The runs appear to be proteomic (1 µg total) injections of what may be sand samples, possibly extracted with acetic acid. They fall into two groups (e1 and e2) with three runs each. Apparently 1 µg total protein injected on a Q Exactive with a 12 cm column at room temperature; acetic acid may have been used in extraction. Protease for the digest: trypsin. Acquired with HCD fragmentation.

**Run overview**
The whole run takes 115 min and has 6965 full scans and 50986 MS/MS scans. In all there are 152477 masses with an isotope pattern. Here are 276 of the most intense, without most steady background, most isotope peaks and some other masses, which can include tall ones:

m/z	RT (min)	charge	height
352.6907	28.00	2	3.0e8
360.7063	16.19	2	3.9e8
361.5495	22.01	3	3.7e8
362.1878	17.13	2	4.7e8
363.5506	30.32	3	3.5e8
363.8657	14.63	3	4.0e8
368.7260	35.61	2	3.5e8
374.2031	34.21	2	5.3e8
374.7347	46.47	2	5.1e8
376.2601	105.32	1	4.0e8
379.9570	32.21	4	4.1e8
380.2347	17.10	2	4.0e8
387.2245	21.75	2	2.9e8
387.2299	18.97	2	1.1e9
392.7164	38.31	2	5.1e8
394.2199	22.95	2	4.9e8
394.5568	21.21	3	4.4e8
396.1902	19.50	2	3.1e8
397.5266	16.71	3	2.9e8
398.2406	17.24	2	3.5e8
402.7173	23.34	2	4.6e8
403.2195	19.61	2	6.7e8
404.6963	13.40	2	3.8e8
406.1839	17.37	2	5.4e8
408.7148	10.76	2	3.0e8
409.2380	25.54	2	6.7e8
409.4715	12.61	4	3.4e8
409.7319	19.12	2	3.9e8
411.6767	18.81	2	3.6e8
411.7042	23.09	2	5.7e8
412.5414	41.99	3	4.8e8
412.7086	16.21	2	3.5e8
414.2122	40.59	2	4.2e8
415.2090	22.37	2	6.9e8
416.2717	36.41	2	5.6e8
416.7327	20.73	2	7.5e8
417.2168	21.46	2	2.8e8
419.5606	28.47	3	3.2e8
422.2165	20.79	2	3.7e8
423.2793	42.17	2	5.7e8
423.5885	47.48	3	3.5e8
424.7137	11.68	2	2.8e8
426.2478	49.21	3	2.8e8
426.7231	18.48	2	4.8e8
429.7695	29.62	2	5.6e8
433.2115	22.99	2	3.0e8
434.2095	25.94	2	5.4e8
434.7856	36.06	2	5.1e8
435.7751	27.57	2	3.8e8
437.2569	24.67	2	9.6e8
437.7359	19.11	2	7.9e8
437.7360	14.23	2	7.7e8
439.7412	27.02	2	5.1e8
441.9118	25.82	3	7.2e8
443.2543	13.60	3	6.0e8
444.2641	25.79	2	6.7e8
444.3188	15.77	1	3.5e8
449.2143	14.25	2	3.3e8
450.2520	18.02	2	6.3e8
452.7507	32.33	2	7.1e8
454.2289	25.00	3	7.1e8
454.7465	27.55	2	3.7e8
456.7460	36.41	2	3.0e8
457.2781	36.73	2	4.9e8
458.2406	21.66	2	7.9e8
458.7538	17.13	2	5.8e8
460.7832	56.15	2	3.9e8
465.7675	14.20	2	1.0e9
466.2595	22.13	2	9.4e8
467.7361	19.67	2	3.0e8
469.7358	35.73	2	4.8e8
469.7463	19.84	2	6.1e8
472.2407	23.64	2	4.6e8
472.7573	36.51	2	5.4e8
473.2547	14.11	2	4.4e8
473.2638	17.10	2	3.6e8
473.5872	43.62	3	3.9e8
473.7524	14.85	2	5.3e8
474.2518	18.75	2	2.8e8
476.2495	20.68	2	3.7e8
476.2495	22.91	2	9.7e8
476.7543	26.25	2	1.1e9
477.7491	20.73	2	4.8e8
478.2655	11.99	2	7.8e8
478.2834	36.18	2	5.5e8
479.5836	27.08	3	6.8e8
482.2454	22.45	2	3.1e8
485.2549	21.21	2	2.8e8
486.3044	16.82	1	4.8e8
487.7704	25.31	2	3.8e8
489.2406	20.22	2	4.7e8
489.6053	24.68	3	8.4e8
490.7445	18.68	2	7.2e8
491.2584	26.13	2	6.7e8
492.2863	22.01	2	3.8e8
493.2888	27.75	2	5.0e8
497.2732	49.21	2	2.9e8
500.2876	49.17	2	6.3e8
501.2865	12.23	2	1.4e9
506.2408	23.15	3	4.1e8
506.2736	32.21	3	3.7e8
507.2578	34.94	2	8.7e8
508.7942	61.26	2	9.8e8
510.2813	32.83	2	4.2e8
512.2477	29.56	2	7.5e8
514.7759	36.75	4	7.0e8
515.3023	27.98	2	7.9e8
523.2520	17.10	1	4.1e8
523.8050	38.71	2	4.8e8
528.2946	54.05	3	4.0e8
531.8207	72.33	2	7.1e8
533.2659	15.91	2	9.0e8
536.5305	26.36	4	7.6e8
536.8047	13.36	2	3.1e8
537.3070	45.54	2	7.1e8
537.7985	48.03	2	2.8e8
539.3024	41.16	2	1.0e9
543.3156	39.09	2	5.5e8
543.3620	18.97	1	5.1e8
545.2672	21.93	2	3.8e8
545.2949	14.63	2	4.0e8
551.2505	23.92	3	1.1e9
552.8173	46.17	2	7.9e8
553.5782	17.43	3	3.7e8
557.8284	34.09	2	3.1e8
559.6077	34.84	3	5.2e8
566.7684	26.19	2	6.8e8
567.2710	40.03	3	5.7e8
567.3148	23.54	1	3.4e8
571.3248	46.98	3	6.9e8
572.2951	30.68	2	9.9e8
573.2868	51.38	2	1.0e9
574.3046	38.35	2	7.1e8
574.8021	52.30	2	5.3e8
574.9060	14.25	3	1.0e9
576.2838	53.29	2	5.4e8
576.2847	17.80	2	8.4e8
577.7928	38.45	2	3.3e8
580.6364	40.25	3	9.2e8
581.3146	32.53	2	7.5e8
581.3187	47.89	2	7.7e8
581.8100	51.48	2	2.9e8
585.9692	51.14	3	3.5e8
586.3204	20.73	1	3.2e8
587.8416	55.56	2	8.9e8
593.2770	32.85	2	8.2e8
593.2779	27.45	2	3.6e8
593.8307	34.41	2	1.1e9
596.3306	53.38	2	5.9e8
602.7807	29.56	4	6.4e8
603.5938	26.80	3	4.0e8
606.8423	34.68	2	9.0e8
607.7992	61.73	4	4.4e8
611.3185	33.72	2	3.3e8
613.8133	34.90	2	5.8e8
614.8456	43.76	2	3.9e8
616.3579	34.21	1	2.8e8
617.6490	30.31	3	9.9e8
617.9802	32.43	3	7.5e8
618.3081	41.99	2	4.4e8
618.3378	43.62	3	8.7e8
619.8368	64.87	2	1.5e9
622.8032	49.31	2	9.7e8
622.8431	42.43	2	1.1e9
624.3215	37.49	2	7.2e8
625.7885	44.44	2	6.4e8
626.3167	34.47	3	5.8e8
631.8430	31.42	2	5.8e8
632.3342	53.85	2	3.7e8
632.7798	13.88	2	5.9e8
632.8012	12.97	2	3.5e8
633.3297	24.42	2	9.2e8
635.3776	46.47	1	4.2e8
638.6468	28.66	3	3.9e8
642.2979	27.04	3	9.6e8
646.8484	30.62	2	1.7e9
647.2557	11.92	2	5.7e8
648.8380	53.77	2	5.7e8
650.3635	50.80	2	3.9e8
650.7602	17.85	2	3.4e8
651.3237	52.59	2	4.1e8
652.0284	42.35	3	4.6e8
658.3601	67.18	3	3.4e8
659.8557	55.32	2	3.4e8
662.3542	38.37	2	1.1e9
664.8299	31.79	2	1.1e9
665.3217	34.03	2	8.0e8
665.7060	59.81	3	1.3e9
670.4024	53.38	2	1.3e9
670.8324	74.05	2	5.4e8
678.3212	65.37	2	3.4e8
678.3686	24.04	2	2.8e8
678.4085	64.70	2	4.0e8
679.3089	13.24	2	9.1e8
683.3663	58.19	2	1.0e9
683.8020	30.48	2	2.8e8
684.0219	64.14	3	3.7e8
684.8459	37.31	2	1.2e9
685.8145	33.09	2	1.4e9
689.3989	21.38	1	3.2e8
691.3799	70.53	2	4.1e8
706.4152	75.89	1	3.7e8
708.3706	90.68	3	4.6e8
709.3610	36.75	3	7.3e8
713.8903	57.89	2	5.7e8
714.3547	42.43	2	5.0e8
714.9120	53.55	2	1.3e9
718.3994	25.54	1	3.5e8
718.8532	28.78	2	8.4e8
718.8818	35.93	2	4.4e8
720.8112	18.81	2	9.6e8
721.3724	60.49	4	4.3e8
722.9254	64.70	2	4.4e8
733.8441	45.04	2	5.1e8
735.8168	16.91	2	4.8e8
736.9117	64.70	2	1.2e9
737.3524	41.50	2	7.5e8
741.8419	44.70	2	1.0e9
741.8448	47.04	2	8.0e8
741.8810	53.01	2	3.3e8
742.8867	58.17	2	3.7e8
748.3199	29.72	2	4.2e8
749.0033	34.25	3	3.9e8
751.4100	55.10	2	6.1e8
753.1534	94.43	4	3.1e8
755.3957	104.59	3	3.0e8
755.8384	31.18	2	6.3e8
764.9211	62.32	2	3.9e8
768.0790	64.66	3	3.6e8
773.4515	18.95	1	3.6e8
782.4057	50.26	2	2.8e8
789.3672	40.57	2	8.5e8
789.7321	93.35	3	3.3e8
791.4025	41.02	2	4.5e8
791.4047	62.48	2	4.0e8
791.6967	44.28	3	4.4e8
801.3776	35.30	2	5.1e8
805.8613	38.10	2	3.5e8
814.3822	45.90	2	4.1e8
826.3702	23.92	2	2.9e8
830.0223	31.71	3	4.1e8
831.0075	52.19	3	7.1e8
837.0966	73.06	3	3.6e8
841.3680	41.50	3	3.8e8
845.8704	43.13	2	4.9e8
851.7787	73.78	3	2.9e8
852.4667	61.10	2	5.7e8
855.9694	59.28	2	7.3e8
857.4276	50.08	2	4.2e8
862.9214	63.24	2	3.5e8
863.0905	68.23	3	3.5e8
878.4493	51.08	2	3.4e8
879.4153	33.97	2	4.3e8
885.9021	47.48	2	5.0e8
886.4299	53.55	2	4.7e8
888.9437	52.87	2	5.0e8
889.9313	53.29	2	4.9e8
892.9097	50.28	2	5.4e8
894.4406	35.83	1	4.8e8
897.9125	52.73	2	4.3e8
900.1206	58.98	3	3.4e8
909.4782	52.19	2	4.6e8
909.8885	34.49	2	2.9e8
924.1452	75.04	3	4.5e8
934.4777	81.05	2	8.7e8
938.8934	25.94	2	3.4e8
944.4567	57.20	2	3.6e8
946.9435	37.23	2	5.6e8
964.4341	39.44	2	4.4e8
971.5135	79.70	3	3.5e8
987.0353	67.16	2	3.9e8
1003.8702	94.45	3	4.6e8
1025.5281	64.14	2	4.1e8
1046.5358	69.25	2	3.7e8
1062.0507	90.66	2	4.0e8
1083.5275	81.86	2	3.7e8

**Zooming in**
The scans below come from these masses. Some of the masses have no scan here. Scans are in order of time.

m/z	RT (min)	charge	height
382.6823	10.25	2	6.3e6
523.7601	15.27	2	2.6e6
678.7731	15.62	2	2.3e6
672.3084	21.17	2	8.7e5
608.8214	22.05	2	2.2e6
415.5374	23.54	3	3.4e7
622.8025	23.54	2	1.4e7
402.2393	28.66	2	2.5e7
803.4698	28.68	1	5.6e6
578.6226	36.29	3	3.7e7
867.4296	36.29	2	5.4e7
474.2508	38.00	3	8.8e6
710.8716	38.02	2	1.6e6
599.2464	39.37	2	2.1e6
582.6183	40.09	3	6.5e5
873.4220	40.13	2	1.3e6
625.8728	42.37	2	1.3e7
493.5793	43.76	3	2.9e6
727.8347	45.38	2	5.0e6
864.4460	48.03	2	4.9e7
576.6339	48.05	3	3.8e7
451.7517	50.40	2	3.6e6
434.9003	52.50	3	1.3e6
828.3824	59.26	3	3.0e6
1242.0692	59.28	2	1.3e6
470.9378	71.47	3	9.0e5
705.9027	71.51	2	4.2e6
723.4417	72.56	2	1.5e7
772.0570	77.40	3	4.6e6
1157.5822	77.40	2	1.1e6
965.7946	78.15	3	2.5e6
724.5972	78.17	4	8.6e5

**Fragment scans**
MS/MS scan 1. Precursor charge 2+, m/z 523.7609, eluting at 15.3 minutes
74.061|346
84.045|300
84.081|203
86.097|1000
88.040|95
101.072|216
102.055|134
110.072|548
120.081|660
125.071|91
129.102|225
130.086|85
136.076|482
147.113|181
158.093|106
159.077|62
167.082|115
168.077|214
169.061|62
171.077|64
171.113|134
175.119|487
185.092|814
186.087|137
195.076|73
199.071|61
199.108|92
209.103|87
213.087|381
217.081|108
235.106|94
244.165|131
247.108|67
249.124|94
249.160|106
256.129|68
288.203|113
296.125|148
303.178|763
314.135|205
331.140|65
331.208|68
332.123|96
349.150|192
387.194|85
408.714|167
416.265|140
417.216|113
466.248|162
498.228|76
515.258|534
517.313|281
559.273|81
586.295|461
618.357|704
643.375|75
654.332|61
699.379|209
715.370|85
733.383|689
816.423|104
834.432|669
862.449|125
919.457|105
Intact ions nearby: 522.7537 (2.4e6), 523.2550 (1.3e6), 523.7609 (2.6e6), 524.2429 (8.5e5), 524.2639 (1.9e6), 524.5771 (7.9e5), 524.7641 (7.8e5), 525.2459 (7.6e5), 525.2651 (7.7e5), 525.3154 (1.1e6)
Ranking:
#1 DPTDTTQIR: very high, 99%
Matched peaks: immonium T (74.061), immonium Q-NH3 (84.045), immonium L/I (86.097), a(1) (88.040), immonium Q (101.072), y(1)-NH3 (158.093), int. PT-CO (171.113), y(1) (175.119), a(2) (185.092), b(2)-H2O (195.076), int. TD-H2O (199.071), int. PT (199.108), b(2) (213.087), int. TD (217.081), y(2) (288.203), b(3)-H2O (296.125), b(3) (314.135), y(7)-H2O^2 (408.714), y(3) (416.265), y(8)^2 (466.248), y(4) (517.313), y(5) (618.357), y(6)-H2O (715.370), y(6) (733.383), y(7)-H2O (816.423), y(7) (834.432)

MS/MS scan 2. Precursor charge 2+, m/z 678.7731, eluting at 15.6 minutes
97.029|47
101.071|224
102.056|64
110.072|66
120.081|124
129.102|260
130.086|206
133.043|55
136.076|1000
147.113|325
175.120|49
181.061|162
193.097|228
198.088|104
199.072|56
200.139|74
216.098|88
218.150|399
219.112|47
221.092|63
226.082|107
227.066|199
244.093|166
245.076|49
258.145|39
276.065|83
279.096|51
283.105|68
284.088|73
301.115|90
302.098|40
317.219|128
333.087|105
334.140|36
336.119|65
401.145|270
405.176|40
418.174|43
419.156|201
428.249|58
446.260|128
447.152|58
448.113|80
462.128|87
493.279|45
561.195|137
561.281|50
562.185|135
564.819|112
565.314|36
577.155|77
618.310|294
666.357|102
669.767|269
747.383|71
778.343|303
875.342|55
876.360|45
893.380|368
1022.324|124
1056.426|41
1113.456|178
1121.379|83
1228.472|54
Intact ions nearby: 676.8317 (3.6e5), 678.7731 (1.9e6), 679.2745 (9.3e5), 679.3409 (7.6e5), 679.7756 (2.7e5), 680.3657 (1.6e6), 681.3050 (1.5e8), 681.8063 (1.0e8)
Ranking:
#1 QDGYDC[Carbamidomethyl]GDEVAK: very high, 99%
Matched peaks: a(1) (101.071), immonium E (102.056), y(1)-H2O (129.102), y(1)-NH3 (130.086), immonium C(cam) (133.043), immonium Y (136.076), y(1) (147.113), int. GY-CO (193.097), y(2)-H2O (200.139), a(2) (216.098), y(2) (218.150), int. GY (221.092), b(2)-H2O (226.082), b(2)-NH3 (227.066), b(2) (244.093), int. DE (245.076), int. DC[Carbamidomethyl] (276.065), int. YD (279.096), b(3)-H2O (283.105), b(3)-NH3 (284.088), b(3) (301.115), int. GDE (302.098), y(3) (317.219), int. DC[Carbamidomethyl]G (333.087), int. DGY (336.119), y(4)-H2O (428.249), y(4) (446.260), b(4)-NH3 (447.152), int. DC[Carbamidomethyl]GD (448.113), int. C[Carbamidomethyl]GDE (462.128), b(5)-H2O (561.195), y(5) (561.281), b(5)-NH3 (562.185), y(6) (618.310), parent-H2O^2 (669.767), y(7) (778.343), b(9)-H2O (1022.324), y(9) (1056.426), y(10) (1113.456), b(10)-H2O (1121.379), y(11) (1228.472)

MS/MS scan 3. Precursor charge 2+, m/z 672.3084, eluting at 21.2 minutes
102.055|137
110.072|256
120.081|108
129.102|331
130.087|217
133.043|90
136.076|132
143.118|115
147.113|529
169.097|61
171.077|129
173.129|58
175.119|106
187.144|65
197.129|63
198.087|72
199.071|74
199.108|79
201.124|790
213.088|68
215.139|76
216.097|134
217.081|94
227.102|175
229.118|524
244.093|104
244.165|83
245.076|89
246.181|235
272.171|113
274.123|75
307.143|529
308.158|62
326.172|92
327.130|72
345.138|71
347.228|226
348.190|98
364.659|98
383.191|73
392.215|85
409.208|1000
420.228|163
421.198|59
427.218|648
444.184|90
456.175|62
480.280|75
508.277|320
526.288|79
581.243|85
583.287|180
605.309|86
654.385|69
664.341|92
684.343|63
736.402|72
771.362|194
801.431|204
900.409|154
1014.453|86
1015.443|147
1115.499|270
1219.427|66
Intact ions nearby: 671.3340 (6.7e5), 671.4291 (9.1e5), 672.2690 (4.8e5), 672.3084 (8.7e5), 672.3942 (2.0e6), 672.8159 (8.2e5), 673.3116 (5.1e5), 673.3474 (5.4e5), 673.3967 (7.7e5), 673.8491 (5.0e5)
Ranking:
#1 VETNESTYIC[Carbamidomethyl]K: high, 90%
Matched peaks: immonium E (102.055), y(1)-H2O (129.102), y(1)-NH3 (130.087), immonium C(cam) (133.043), immonium Y (136.076), y(1) (147.113), a(2) (201.124), b(2) (229.118), y(2) (307.143), int. ETN-H2O (327.130), int. ETN (345.138), y(3) (420.228), y(4) (583.287), y(5) (684.343), y(6) (771.362), y(7) (900.409), y(8) (1014.453), y(9) (1115.499)

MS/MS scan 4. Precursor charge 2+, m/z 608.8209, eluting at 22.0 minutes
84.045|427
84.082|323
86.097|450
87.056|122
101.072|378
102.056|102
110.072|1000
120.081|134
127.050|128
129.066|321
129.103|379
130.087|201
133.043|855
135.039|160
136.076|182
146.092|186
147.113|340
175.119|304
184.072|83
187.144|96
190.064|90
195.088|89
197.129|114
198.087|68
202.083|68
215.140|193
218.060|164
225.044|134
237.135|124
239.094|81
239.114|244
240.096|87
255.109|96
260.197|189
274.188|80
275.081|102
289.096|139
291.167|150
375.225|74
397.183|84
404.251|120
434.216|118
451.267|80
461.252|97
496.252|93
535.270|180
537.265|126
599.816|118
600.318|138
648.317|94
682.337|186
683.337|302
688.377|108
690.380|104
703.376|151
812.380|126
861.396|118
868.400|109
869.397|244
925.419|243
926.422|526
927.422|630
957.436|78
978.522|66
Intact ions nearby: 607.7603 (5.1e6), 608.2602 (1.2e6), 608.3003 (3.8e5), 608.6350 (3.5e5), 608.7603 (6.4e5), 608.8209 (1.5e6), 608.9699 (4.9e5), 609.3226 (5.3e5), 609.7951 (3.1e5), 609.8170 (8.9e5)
Ranking:
#1 HTIVNNYDLK: very high, 99%
Matched peaks: immonium K-NH3 (84.082), immonium L/I (86.097), immonium N (87.056), immonium H (110.072), y(1)-H2O (129.103), y(1)-NH3 (130.087), immonium Y (136.076), y(1) (147.113), b(2) (239.114), y(2) (260.197), y(3) (375.225), b(4) (451.267), parent-H2O^2 (599.816), parent-H2O^2 iso1 (600.318), b(8) (957.436), y(8) (978.522)
Likely also present: AGC[Carbamidomethyl]GGEFTC[Carbamidomethyl]VR, charge 2, m/z 607.26; its peaks: b(2) (129.066), y(1) (175.119), y(2) (274.188), b(3) (289.096), y(3) (434.216), y(5) (682.337), y(7) (868.400), y(8) (925.419)

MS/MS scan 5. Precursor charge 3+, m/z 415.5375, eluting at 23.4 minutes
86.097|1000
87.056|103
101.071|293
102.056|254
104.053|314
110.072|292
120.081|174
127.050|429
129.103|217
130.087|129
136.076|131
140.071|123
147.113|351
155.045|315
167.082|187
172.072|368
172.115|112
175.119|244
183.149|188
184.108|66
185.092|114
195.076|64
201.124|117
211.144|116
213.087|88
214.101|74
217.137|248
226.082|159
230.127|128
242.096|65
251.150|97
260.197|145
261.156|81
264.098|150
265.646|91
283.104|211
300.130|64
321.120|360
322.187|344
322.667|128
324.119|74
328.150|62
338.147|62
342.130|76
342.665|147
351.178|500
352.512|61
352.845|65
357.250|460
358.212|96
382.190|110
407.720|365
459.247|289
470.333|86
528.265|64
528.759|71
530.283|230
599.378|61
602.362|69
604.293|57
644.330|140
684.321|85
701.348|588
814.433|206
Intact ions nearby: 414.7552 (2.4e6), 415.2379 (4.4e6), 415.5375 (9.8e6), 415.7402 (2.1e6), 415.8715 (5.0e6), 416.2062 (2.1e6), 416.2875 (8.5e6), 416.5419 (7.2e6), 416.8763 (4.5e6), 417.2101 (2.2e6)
Ranking:
#1 GNQMLGNAHFR: very high, 99%
Matched peaks: immonium L/I (86.097), immonium N (87.056), immonium Q (101.071), immonium M (104.053), immonium H (110.072), immonium F (120.081), b(2)-NH3 (155.045), b(2) (172.072), y(1) (175.119), y(3)^2 (230.127), y(4)^2 (265.646), b(3)-NH3 (283.104), b(3) (300.130), y(2) (322.187), y(5)^2 (322.667), y(6)-NH3^2 (342.665), y(6)^2 (351.178), y(7)^2 (407.720), y(3) (459.247), y(9)-NH3^2 (528.759), y(4) (530.283), y(5) (644.330), y(6)-NH3 (684.321), y(6) (701.348), y(7) (814.433)

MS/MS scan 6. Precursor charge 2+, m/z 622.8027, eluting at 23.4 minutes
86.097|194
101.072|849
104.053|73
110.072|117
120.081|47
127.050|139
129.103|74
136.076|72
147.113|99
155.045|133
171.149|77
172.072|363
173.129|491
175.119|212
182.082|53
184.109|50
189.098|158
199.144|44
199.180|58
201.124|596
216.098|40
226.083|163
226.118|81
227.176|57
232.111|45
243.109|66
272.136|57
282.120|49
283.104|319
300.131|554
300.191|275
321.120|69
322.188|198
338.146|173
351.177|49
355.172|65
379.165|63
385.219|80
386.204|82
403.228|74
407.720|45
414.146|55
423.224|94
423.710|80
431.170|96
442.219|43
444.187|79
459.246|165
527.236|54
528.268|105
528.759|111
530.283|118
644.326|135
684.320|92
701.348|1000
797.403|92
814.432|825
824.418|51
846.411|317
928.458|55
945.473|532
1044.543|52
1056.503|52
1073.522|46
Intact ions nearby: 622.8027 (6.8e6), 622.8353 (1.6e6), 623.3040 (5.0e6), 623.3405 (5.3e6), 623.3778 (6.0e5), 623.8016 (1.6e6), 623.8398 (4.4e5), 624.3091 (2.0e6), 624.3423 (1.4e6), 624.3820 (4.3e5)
Same neutral mass as scan 5, in a different charge state and at about the same time. Shared peaks include that scan's y(2), y(3), y(4), y(5), y(6), y(6)^2, y(7) and y(7)^2.
Ranking:
#1 GNQMLGNAHFR: very high, 99%
Matched peaks: immonium L/I (86.097), immonium Q (101.072), immonium M (104.053), immonium H (110.072), immonium F (120.081), b(2)-NH3 (155.045), b(2) (172.072), y(1) (175.119), int. NQ (243.109), a(3) (272.136), b(3)-H2O (282.120), b(3)-NH3 (283.104), b(3) (300.131), y(2) (322.188), y(6)^2 (351.177), y(7)^2 (407.720), b(4)-NH3 (414.146), b(4) (431.170), y(3)-NH3 (442.219), y(3) (459.246), y(9)-NH3^2 (528.759), y(4) (530.283), y(5) (644.326), y(6)-NH3 (684.320), y(6) (701.348), y(7)-NH3 (797.403), y(7) (814.432), y(8) (945.473), y(9)-NH3 (1056.503), y(9) (1073.522)

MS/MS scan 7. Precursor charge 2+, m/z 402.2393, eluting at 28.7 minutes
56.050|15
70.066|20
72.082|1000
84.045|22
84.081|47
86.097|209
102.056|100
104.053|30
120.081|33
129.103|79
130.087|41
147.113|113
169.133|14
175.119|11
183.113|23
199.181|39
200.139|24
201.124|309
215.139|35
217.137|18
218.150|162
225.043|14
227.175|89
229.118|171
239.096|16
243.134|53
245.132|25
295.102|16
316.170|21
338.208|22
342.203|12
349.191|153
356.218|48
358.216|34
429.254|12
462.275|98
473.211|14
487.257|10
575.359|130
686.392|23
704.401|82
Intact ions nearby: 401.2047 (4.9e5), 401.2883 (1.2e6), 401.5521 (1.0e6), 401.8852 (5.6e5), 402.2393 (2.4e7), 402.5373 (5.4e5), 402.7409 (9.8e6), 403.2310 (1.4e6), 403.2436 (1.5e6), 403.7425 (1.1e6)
Ranking:
#1 VEILMAK: very high, 99%
Matched peaks: immonium V (72.082), immonium E-H2O (84.045), immonium K-NH3 (84.081), immonium L/I (86.097), immonium E (102.056), immonium M (104.053), y(1)-H2O (129.103), y(1)-NH3 (130.087), y(1) (147.113), int. IL-CO (199.181), y(2)-H2O (200.139), a(2) (201.124), int. EI-CO (215.139), int. LM-CO (217.137), y(2) (218.150), int. IL (227.175), b(2) (229.118), int. EI (243.134), int. LM (245.132), int. LMA (316.170), int. EIL-H2O (338.208), b(3) (342.203), y(3) (349.191), int. EIL (356.218), int. ILM (358.216), int. ILMA (429.254), y(4) (462.275), int. EILM (487.257), y(5) (575.359), y(6)-H2O (686.392), y(6) (704.401)

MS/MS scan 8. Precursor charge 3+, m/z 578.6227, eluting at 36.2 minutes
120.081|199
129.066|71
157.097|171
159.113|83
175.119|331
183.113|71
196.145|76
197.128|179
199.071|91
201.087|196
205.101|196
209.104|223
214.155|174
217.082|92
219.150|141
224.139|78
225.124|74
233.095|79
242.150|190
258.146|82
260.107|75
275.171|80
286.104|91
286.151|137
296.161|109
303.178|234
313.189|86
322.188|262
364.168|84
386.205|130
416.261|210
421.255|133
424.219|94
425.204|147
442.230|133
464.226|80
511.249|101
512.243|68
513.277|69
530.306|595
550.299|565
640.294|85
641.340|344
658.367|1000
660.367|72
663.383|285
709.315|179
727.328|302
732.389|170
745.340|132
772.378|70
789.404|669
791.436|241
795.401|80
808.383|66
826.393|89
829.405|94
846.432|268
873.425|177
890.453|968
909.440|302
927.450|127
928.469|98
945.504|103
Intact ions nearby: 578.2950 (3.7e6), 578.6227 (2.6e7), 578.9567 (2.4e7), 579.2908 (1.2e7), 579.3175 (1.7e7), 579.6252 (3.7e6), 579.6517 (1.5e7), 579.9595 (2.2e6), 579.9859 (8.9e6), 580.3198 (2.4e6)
Ranking:
#1 QLAESESVTMQNLQR: very high, 99%
Matched peaks: y(1) (175.119), int. ES-H2O (199.071), int. AE (201.087), int. TM-CO (205.101), a(2) (214.155), int. ES (217.082), b(2)-H2O (224.139), b(2)-NH3 (225.124), int. TM (233.095), b(2) (242.150), int. MQ (260.107), y(2)-NH3 (286.151), b(3)-NH3 (296.161), y(2) (303.178), b(3) (313.189), y(3) (416.261), b(4)-H2O (424.219), b(4)-NH3 (425.204), b(4) (442.230), b(5)-H2O (511.249), y(4)-NH3 (513.277), y(4) (530.306), b(6)-H2O (640.294), y(5)-NH3 (641.340), y(5) (658.367), b(7)-H2O (727.328), b(7) (745.340), y(6)-NH3 (772.378), y(6) (789.404), b(8)-H2O (826.393), y(7)-NH3 (873.425), y(7) (890.453), b(9)-H2O (927.450)
Likely also present: AHLVEIQVNGGTIEQK, charge 3, m/z 579.32; its peaks: b(2) (209.104), y(2) (275.171), b(3) (322.188), b(4) (421.255), b(5) (550.299), b(6) (663.383), y(7) (732.389), y(8) (846.432), y(9) (945.504)

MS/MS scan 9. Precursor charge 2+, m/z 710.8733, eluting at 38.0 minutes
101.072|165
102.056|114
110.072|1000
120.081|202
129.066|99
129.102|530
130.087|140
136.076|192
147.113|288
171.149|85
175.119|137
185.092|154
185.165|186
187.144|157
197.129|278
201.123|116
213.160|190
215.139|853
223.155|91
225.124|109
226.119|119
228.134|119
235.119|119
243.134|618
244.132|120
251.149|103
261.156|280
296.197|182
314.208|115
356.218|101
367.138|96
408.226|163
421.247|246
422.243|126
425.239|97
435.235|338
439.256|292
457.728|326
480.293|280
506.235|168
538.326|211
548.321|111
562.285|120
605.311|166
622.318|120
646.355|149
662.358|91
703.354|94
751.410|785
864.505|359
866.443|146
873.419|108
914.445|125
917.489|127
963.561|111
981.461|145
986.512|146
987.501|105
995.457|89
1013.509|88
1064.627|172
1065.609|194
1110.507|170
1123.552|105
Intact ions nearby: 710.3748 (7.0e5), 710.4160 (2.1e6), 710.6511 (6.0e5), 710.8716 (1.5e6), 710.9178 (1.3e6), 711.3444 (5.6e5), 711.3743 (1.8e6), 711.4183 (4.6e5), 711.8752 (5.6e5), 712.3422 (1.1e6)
Ranking:
#1 [Acetyl]-AAIHINHDVFNK: very high, 99%
Matched peaks: immonium H (110.072), immonium F (120.081), y(1)-H2O (129.102), y(1)-NH3 (130.087), y(1) (147.113), b(2) (185.092), y(2)-NH3 (244.132), y(2) (261.156), int. NHD (367.138), y(3) (408.226), b(4) (435.235), b(8)^2 (457.728), b(5) (548.321), y(9)^2 (562.285), y(5) (622.318), b(6) (662.358), y(7) (873.419), b(8) (914.445), y(8) (986.512), b(9) (1013.509), y(9) (1123.552)
Likely also present: EIITVLPSSPHVK, charge 2, m/z 710.41; its peaks: b(2) (243.134), b(3) (356.218), y(4) (480.293), y(7) (751.410), y(9) (963.561)

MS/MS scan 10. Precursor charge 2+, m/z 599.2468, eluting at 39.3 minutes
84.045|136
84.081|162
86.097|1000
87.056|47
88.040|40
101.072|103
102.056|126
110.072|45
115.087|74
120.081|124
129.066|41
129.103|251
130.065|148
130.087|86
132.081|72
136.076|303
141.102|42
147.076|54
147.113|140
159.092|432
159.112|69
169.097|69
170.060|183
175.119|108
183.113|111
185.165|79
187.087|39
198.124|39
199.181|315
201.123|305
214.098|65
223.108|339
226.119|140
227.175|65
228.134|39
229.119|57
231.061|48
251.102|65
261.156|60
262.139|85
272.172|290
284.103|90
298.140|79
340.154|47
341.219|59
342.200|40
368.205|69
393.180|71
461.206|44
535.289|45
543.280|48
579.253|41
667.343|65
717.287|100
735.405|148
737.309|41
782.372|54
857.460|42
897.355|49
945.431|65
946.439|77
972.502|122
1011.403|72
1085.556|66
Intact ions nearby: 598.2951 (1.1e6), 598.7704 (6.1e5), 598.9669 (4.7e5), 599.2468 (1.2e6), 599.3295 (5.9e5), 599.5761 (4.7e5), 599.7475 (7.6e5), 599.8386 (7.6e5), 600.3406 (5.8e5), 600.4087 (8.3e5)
Ranking:
#1 WNC[Carbamidomethyl]GTWMDK: high, 90%
Matched peaks: immonium K-NH3 (84.081), immonium N (87.056), immonium D (88.040), y(1)-H2O (129.103), y(1)-NH3 (130.087), y(1) (147.113), immonium W (159.092), y(2) (262.139), b(2)-NH3 (284.103), y(3) (393.180), y(4) (579.253), y(7) (897.355), y(8) (1011.403)

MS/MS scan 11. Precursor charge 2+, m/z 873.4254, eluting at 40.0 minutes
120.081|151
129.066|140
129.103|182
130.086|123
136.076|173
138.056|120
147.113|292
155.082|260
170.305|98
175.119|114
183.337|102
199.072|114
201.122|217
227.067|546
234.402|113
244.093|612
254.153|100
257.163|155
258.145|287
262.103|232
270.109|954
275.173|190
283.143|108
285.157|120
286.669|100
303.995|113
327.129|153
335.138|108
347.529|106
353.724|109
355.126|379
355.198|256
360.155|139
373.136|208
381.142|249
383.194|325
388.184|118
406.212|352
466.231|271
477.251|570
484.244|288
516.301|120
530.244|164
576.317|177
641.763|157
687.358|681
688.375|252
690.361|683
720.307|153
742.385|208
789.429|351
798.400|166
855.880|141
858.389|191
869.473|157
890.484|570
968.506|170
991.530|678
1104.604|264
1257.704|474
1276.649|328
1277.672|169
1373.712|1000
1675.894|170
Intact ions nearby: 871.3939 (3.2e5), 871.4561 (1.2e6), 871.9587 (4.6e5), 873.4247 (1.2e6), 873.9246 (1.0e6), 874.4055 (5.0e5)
Ranking:
#1 EDQPGDLTTVNVAMQK: very high, 99%
Matched peaks: y(1)-H2O (129.103), y(1)-NH3 (130.086), y(1) (147.113), int. PG (155.082), int. TV (201.122), b(2)-H2O (227.067), int. DQ (244.093), y(2)-H2O (257.163), y(2)-NH3 (258.145), int. PGD (270.109), y(2) (275.173), int. QPG (283.143), int. NVA (285.157), b(3)-H2O (355.126), b(3) (373.136), int. PGDL (383.194), y(3) (406.212), y(4) (477.251), int. PGDLT (484.244), y(5) (576.317), y(13)^2 (687.358), y(6) (690.361), y(14)-H2O^2 (742.385), y(7) (789.429), y(8) (890.484), y(9) (991.530), y(10) (1104.604), y(12) (1276.649), y(13) (1373.712)

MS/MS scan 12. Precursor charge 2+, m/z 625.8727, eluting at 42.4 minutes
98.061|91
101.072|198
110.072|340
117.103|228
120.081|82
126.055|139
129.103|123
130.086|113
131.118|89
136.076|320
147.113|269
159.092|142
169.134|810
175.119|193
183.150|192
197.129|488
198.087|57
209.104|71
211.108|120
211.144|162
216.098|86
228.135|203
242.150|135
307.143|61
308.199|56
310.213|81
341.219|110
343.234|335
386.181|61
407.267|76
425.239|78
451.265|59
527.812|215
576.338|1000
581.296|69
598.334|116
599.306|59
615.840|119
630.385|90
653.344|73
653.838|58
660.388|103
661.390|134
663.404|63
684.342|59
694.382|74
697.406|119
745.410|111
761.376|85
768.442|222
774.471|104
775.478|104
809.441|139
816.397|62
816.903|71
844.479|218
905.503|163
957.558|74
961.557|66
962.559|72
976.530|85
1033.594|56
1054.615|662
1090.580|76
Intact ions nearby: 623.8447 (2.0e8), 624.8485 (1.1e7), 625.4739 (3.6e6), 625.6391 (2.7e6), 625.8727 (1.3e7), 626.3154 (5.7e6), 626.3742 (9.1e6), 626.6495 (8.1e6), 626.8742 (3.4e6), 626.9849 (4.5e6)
Ranking:
#1 VPPIVDSSLPVK: very high, 99%
Matched peaks: y(1)-H2O (129.103), y(1)-NH3 (130.086), y(1) (147.113), a(2) (169.134), int. PI-CO (183.150), b(2) (197.129), int. PI (211.144), int. PPI (308.199), int. PIV (310.213), y(3) (343.234), b(4) (407.267), int. PIVD (425.239), y(10)^2 (527.812), y(11)^2 (576.338), int. PIVDSS (599.306), y(6) (630.385), y(7) (745.410), y(8) (844.479), y(9) (957.558), y(10) (1054.615)
Likely also present: VQQTDSQNAHAVFYLR, charge 3, m/z 626.32; its peaks: y(1) (175.119), b(2) (228.135), y(3) (451.265), y(4) (598.334), y(5) (697.406), y(6) (768.442), y(7) (905.503), y(9) (1090.580)

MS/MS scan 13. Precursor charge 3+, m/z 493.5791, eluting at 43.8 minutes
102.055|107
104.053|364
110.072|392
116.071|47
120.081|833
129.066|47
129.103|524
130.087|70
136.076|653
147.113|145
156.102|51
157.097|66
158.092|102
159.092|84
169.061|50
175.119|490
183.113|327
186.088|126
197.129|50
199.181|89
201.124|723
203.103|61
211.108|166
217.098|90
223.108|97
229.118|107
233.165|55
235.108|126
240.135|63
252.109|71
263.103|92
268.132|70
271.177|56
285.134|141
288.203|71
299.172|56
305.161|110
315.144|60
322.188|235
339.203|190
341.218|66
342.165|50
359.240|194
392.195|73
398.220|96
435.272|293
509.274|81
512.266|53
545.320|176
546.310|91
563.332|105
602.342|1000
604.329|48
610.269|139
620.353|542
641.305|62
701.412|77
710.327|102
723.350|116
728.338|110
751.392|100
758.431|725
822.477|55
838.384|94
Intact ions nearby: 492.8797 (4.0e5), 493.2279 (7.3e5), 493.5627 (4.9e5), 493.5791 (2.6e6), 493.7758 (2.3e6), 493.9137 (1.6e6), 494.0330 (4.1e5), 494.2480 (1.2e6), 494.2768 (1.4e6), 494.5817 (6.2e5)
Ranking:
#1 IFHNESMGQLFR: very high, 99%
Matched peaks: immonium E (102.055), immonium M (104.053), immonium H (110.072), immonium F (120.081), y(1)-NH3 (158.092), y(1) (175.119), a(2) (233.165), int. GQL (299.172), y(2)-NH3 (305.161), y(2) (322.188), b(3) (398.220), y(3) (435.272), b(4) (512.266), y(4)-NH3 (546.310), y(4) (563.332), y(5) (620.353), b(5) (641.305), b(6)-H2O (710.327), b(6) (728.338), y(6) (751.392)
Likely also present: EVGVGWAIR, charge 2, m/z 493.78; its peaks: b(2) (229.118), y(2) (288.203), y(3) (359.240), y(4) (545.320), y(5) (602.342), y(6) (701.412), y(7) (758.431)

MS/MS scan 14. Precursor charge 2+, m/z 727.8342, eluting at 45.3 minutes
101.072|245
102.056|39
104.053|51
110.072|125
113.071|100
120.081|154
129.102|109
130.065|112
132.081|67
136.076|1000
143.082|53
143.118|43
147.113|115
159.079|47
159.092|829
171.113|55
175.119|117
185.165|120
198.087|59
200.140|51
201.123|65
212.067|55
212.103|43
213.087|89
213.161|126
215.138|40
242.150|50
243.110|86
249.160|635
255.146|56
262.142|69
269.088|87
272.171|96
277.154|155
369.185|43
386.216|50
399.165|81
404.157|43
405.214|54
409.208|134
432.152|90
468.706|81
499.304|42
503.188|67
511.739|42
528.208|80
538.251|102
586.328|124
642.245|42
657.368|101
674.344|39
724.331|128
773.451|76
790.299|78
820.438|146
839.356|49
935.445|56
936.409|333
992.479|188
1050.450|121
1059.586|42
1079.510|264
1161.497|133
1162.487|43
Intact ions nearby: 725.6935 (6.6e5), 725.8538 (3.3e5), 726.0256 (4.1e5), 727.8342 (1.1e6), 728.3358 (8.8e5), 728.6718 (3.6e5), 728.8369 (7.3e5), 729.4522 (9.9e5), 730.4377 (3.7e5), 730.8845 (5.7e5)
Ranking:
#1 YIQNPDWEFDK: very high, 99%
Matched peaks: immonium Q (101.072), immonium E (102.056), immonium F (120.081), y(1)-H2O (129.102), immonium Y (136.076), y(1) (147.113), immonium W (159.092), int. NP (212.103), int. PD (213.087), int. IQ (242.150), int. QN (243.110), a(2) (249.160), y(2) (262.142), b(2) (277.154), int. PDW (399.165), b(3) (405.214), y(3) (409.208), y(7)^2 (468.706), int. PDWE (528.208), y(4) (538.251), y(5) (724.331), int. PDWEFD (790.299), y(6) (839.356), y(7) (936.409), y(8) (1050.450)

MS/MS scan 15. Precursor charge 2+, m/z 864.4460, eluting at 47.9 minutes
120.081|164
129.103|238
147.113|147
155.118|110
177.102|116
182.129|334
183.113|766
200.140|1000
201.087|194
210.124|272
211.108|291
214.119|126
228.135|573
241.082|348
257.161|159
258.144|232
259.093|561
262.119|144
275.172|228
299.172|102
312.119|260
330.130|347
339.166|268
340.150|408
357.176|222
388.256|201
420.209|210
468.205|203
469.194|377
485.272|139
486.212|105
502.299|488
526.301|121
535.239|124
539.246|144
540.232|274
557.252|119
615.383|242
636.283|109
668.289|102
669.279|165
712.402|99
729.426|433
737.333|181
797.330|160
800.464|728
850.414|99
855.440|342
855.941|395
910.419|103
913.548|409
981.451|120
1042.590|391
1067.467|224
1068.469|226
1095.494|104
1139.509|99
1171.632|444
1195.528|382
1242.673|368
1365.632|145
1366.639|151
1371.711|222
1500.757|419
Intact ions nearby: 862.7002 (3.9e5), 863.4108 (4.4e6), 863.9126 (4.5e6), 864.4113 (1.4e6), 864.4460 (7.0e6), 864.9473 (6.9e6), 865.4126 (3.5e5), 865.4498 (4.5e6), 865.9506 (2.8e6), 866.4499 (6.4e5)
Ranking:
#1 QVEEAEELANLNLQK: very high, 99%
Matched peaks: y(1)-H2O (129.103), y(1) (147.113), a(2) (200.140), int. EA (201.087), b(2)-H2O (210.124), b(2)-NH3 (211.108), b(2) (228.135), int. EE-H2O (241.082), y(2)-H2O (257.161), y(2)-NH3 (258.144), int. EE (259.093), y(2) (275.172), int. LAN (299.172), int. EEA-H2O (312.119), int. EEA (330.130), b(3)-H2O (339.166), b(3)-NH3 (340.150), b(3) (357.176), y(3) (388.256), b(4)-H2O (468.205), b(4)-NH3 (469.194), y(4)-NH3 (485.272), y(4) (502.299), b(5)-H2O (539.246), b(5)-NH3 (540.232), b(5) (557.252), y(5) (615.383), b(6)-H2O (668.289), b(6)-NH3 (669.279), y(6)-NH3 (712.402), y(6) (729.426), b(7)-H2O (797.330), y(7) (800.464), parent-H2O^2 (855.440), parent-H2O^2 iso1 (855.941), b(8)-H2O (910.419), y(8) (913.548), b(9)-H2O (981.451), y(9) (1042.590), b(10)-H2O (1095.494), y(10) (1171.632), y(11) (1242.673), y(12) (1371.711), y(13) (1500.757)
Likely also present: GVGFGLGAGC[Carbamidomethyl]LTTDSGEK, charge 2, m/z 863.41; its peaks: b(3) (214.119), y(4) (420.209), y(5) (535.239), y(6) (636.283), y(7) (737.333), y(8) (850.414), y(10) (1067.467), y(12) (1195.528), y(14) (1365.632)

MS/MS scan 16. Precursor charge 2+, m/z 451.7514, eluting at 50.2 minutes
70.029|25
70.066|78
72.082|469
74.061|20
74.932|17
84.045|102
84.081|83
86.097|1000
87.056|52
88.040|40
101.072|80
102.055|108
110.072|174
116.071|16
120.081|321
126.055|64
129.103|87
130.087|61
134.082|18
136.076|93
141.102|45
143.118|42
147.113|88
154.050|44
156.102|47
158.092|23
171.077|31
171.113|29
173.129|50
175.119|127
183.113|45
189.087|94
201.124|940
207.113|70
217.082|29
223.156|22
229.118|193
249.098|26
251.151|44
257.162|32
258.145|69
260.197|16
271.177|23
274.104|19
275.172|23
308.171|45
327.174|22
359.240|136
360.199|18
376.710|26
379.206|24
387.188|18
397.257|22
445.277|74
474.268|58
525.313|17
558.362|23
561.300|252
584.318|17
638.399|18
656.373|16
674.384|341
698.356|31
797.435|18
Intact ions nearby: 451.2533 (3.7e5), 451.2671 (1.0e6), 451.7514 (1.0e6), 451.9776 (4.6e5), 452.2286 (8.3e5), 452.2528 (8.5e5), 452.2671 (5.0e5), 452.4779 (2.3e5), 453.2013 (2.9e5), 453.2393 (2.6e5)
Ranking:
#1 DILSDALR: very high, 99%
Matched peaks: immonium L/I (86.097), a(1) (88.040), y(1)-NH3 (158.092), y(1) (175.119), a(2) (201.124), b(2) (229.118), y(2)-NH3 (271.177), int. SDA (274.104), y(3) (359.240), int. LSDA (387.188), y(4) (474.268), y(5) (561.300), y(6)-H2O (656.373), y(6) (674.384)

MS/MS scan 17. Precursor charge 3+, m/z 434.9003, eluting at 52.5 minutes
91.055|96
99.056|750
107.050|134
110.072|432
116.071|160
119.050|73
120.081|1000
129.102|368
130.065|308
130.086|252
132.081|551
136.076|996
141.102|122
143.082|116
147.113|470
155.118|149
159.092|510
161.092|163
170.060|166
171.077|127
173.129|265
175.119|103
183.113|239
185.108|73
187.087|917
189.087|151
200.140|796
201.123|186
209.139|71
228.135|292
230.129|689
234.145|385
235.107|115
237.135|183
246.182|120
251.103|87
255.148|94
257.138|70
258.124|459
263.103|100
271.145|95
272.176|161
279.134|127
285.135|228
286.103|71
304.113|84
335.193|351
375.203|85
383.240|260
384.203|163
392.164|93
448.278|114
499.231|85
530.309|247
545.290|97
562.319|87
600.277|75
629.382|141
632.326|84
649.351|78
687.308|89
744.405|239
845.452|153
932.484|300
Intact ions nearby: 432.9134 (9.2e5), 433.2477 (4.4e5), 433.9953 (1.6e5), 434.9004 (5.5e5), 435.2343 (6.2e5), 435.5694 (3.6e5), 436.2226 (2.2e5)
Ranking:
#1 AWISTDVFHVK: very high, 98%
Matched peaks: immonium H (110.072), immonium F (120.081), y(1)-H2O (129.102), y(1)-NH3 (130.086), y(1) (147.113), immonium W (159.092), a(2) (230.129), y(2) (246.182), b(2) (258.124), int. STD-H2O (286.103), int. STD (304.113), y(3) (383.240), int. VFH (384.203), int. DVFH (499.231), y(4) (530.309), y(5) (629.382), y(6) (744.405), y(7) (845.452), y(8) (932.484)

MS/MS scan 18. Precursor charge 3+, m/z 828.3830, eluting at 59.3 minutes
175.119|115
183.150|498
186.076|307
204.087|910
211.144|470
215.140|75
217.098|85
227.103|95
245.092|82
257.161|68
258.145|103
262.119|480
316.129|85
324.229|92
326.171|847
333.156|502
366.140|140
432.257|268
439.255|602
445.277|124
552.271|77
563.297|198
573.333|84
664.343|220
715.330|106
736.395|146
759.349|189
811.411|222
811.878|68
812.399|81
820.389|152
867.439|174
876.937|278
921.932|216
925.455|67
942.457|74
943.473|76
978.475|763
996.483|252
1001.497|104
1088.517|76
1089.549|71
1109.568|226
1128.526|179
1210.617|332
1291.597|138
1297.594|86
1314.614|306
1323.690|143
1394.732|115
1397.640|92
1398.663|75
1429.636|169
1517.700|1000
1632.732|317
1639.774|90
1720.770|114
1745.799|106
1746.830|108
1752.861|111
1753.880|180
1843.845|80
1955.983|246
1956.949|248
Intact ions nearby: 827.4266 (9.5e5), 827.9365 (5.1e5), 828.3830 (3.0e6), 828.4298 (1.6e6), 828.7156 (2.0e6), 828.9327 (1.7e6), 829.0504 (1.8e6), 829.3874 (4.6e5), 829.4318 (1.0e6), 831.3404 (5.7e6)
Ranking:
#1 IPIDPEYN[Glycan:HexNAc2Hex2]FTMGSLR: high, 90%
Matched peaks: y(1) (175.119), a(2) (183.150), oxonium HexNAc-H2O (186.076), oxonium HexNAc (204.087), b(2) (211.144), int. PE (227.103), int. GSL (258.145), int. NF (262.119), b(3) (324.229), int. PID (326.171), oxonium HexHexNAc (366.140), y(4) (432.257), b(4) (439.255), y(5) (563.297), y(6) (664.343), y(12)^2 (715.330), y(7) (811.411), y(14)-NH3^2 (811.878), y(14)^2 (820.389), Y0^2 (876.937), y(8) (925.455), b(8) (942.457), Y1^2 (978.475), y(9) (1088.517), y(11)-NH3 (1297.594), y(11) (1314.614), y(12) (1429.636), y(14) (1639.774), Y0 (1752.861)

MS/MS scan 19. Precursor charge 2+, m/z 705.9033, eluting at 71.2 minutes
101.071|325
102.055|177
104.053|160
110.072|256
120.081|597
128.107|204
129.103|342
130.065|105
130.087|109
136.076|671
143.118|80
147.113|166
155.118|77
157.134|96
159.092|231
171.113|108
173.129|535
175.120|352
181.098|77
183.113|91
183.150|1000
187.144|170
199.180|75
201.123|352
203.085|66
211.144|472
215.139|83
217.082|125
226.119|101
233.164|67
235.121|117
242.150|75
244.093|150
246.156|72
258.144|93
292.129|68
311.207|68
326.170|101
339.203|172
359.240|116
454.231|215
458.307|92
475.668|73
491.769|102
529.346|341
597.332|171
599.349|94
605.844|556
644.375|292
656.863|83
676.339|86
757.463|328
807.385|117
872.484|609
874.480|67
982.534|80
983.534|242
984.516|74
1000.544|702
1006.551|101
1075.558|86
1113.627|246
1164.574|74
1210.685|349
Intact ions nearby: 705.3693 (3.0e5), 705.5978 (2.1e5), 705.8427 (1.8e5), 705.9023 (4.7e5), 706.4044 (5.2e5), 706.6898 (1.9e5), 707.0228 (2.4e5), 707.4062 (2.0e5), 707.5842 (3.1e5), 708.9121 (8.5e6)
Ranking:
#1 VTPLQDLDAVLAR: very high, 99%
Matched peaks: immonium Q (101.071), int. AV-CO (143.118), int. AV (171.113), a(2) (173.129), y(1) (175.120), b(2)-H2O (183.113), int. PL-CO (183.150), b(2) (201.123), int. PL (211.144), int. LQ (242.150), int. QD (244.093), y(2) (246.156), int. PLQ (339.203), y(3) (359.240), int. PLQD (454.231), y(4) (458.307), y(9)-H2O^2 (491.769), y(5) (529.346), y(11)-NH3^2 (597.332), y(11)^2 (605.844), y(6) (644.375), y(7) (757.463), y(8) (872.484), y(9)-H2O (982.534), y(9) (1000.544), y(10) (1113.627), y(11) (1210.685)

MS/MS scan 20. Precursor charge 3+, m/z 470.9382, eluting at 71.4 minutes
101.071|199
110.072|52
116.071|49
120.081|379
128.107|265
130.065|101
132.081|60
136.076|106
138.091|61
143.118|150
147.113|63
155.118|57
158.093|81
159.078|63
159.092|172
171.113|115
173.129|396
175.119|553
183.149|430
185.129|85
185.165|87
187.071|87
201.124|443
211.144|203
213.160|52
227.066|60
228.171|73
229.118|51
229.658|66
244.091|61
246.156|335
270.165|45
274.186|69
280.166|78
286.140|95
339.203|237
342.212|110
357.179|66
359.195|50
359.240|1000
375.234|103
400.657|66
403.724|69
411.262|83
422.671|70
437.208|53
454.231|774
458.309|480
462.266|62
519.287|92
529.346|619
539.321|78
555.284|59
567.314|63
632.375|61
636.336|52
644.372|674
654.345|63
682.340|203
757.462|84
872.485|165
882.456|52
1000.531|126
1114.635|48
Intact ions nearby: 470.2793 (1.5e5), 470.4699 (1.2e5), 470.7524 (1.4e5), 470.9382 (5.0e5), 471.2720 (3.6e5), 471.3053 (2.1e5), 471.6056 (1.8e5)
The same neutral mass as scan 19, in a different charge state and at about the same time. Shared peaks include scan 19's y(1), y(2), y(3), y(4), y(5), y(6), y(7) and y(8).
Ranking:
#1 VTPLQDLDAVLAR: very high, 99%
Matched peaks: immonium Q (101.071), int. AV-CO (143.118), y(1)-NH3 (158.093), int. DA-CO (159.078), int. AV (171.113), a(2) (173.129), y(1) (175.119), int. PL-CO (183.149), int. LA (185.129), int. VL-CO (185.165), int. DA (187.071), b(2) (201.124), int. PL (211.144), int. VL (213.160), int. DL (229.118), y(4)^2 (229.658), int. QD (244.091), y(2) (246.156), b(3)-H2O (280.166), int. DAV (286.140), int. PLQ (339.203), y(3)-NH3 (342.212), int. LQD (357.179), y(3) (359.240), b(4) (411.262), int. PLQD (454.231), y(4) (458.309), y(5) (529.346), b(5) (539.321), int. PLQDL (567.314), b(6)-H2O (636.336), y(6) (644.372), b(6) (654.345), int. PLQDLD (682.340), y(7) (757.462), y(8) (872.485), b(8) (882.456)

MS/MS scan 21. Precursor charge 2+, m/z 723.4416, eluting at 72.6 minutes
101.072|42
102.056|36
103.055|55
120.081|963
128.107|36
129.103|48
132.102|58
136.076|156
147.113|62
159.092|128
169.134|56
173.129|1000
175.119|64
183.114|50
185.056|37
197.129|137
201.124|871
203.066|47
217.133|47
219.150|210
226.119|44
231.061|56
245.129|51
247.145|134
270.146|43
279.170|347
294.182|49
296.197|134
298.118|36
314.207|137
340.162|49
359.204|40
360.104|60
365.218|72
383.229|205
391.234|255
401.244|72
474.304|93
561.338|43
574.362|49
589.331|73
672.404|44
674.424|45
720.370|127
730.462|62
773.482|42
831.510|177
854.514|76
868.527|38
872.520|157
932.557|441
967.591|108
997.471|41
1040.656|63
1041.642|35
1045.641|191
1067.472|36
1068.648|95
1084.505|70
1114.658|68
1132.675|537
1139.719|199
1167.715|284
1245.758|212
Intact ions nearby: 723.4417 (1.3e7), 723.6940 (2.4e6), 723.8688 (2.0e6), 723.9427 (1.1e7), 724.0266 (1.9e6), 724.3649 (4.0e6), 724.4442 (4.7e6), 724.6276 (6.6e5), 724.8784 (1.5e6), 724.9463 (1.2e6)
Ranking:
#1 SIISLTTRPVVFL: very high, 99%
Matched peaks: immonium F (120.081), y(1) (132.102), int. PV-CO (169.134), a(2) (173.129), b(2)-H2O (183.114), int. PV (197.129), b(2) (201.124), int. VF-CO (219.150), int. VF (247.145), y(2) (279.170), b(3)-H2O (296.197), b(3) (314.207), int. TTR (359.204), b(4)-H2O (383.229), b(4) (401.244), y(5) (574.362), y(6) (730.462), y(7) (831.510), b(8)-H2O (854.514), b(8) (872.520), y(8) (932.557), y(9) (1045.641), b(10) (1068.648), y(10)-H2O (1114.658), y(10) (1132.675), a(11) (1139.719), b(11) (1167.715), y(11) (1245.758)

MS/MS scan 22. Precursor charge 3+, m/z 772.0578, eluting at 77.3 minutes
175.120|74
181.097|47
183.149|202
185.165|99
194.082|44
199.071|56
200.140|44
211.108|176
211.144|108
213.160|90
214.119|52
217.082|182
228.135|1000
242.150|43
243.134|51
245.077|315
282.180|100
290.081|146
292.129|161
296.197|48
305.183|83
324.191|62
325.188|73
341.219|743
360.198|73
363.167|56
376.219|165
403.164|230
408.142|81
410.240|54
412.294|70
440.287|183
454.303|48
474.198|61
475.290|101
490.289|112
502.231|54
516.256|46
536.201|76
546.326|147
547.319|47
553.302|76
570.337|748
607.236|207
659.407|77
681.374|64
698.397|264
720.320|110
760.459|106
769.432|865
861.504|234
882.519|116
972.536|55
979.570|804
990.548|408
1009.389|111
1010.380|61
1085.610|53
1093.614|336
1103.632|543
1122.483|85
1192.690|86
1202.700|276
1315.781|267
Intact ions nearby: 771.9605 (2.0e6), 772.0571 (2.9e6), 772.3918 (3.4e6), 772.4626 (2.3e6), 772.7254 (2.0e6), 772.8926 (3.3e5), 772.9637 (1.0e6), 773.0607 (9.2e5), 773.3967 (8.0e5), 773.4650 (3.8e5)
Ranking:
#1 DEYQALC[Carbamidomethyl]ELVNPIAQPLANR: very high, 99%
Matched peaks: y(1) (175.120), int. PI-CO (183.149), int. LV-CO (185.165), int. PI (211.144), int. LV (213.160), int. VN (214.119), a(2) (217.082), int. EL (243.134), b(2) (245.077), int. PIA (282.180), int. C[Carbamidomethyl]E (290.081), int. YQ (292.129), int. NPI (325.188), y(3) (360.198), int. YQA (363.167), int. LC[Carbamidomethyl]E (403.164), b(3) (408.142), int. PIAQ (410.240), y(9)^2 (490.289), int. C[Carbamidomethyl]ELV (502.231), b(4) (536.201), y(5) (570.337), b(5) (607.236), y(6)-NH3 (681.374), y(6) (698.397), b(6) (720.320), y(7) (769.432), y(8) (882.519), y(9) (979.570), b(8) (1009.389), y(10) (1093.614), b(9) (1122.483), y(11) (1192.690)
Likely also present: VQLVIETTLAVAGTK, charge 2, m/z 771.96; its peaks: b(2) (228.135), y(3) (305.183), b(3) (341.219), y(4) (376.219), b(4) (440.287), y(5) (475.290), y(6) (546.326), y(7) (659.407), y(8) (760.459), y(9) (861.504), y(10) (990.548), y(11) (1103.632), y(12) (1202.700), y(13) (1315.781)

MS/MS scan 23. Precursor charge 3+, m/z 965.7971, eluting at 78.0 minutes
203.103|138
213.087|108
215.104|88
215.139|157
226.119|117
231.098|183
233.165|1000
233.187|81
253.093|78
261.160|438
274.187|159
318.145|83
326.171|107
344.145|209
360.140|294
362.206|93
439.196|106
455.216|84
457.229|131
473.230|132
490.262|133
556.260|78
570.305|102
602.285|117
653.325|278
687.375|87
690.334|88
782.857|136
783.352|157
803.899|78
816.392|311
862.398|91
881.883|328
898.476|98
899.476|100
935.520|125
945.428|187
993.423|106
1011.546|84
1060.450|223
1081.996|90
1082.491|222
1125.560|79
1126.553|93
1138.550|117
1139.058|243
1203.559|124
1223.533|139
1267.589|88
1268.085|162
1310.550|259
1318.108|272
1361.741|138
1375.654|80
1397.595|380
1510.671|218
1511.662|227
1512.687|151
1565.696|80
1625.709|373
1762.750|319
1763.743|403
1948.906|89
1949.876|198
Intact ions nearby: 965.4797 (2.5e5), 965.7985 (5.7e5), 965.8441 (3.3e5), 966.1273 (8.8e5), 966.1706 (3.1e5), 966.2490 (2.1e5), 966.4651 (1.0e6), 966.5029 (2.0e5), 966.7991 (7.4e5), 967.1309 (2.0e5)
Ranking:
#1 FLTEELTLSVHDLSSYDEYYSEVR: very high, 99%
Matched peaks: int. TE-CO (203.103), int. TE-H2O (213.087), int. LT (215.139), int. TE (231.098), a(2) (233.165), int. HD (253.093), b(2) (261.160), y(2) (274.187), int. TEE (360.140), b(3) (362.206), int. SVHD (439.196), y(4)-NH3 (473.230), y(4) (490.262), b(5)-H2O (602.285), y(5) (653.325), y(6) (816.392), y(14)^2 (881.883), y(7) (945.428), y(8) (1060.450), y(18)^2 (1081.996), y(18)^2 iso1 (1082.491), y(19)^2 (1138.550), y(19)^2 iso1 (1139.058), b(20)^2 (1203.559), y(9) (1223.533), y(21)^2 (1267.589), y(21)^2 iso1 (1268.085), y(10) (1310.550), y(22)^2 (1318.108), y(11) (1397.595), y(12) (1510.671), y(12) iso1 (1511.662), y(13) (1625.709), y(14) (1762.750), y(14) iso1 (1763.743)

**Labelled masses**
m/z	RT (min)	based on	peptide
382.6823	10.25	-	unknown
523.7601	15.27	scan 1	DPTDTTQIR
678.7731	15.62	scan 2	QDGYDC[Carbamidomethyl]GDEVAK
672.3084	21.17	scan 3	VETNESTYIC[Carbamidomethyl]K
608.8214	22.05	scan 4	HTIVNNYDLK
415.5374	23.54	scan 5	GNQMLGNAHFR
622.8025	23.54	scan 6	GNQMLGNAHFR
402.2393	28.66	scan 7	VEILMAK
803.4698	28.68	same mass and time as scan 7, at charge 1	VEILMAK
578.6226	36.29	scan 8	QLAESESVTMQNLQR
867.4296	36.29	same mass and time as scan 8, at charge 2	QLAESESVTMQNLQR
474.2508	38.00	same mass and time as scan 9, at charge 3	[Acetyl]-AAIHINHDVFNK
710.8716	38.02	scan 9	[Acetyl]-AAIHINHDVFNK
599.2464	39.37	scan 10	WNC[Carbamidomethyl]GTWMDK
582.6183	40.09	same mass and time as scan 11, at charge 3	EDQPGDLTTVNVAMQK
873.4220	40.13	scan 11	EDQPGDLTTVNVAMQK
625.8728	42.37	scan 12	VPPIVDSSLPVK
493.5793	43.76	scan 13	IFHNESMGQLFR
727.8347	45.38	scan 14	YIQNPDWEFDK
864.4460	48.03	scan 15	QVEEAEELANLNLQK
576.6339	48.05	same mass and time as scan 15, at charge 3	QVEEAEELANLNLQK
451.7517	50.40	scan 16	DILSDALR
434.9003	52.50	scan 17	AWISTDVFHVK
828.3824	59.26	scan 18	IPIDPEYN[Glycan:HexNAc2Hex2]FTMGSLR
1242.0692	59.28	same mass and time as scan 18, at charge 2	IPIDPEYN[Glycan:HexNAc2Hex2]FTMGSLR
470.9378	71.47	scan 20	VTPLQDLDAVLAR
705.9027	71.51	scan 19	VTPLQDLDAVLAR
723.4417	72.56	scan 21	SIISLTTRPVVFL
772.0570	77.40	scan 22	DEYQALC[Carbamidomethyl]ELVNPIAQPLANR
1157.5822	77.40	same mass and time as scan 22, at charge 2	DEYQALC[Carbamidomethyl]ELVNPIAQPLANR
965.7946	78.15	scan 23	FLTEELTLSVHDLSSYDEYYSEVR
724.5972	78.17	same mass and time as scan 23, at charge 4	FLTEELTLSVHDLSSYDEYYSEVR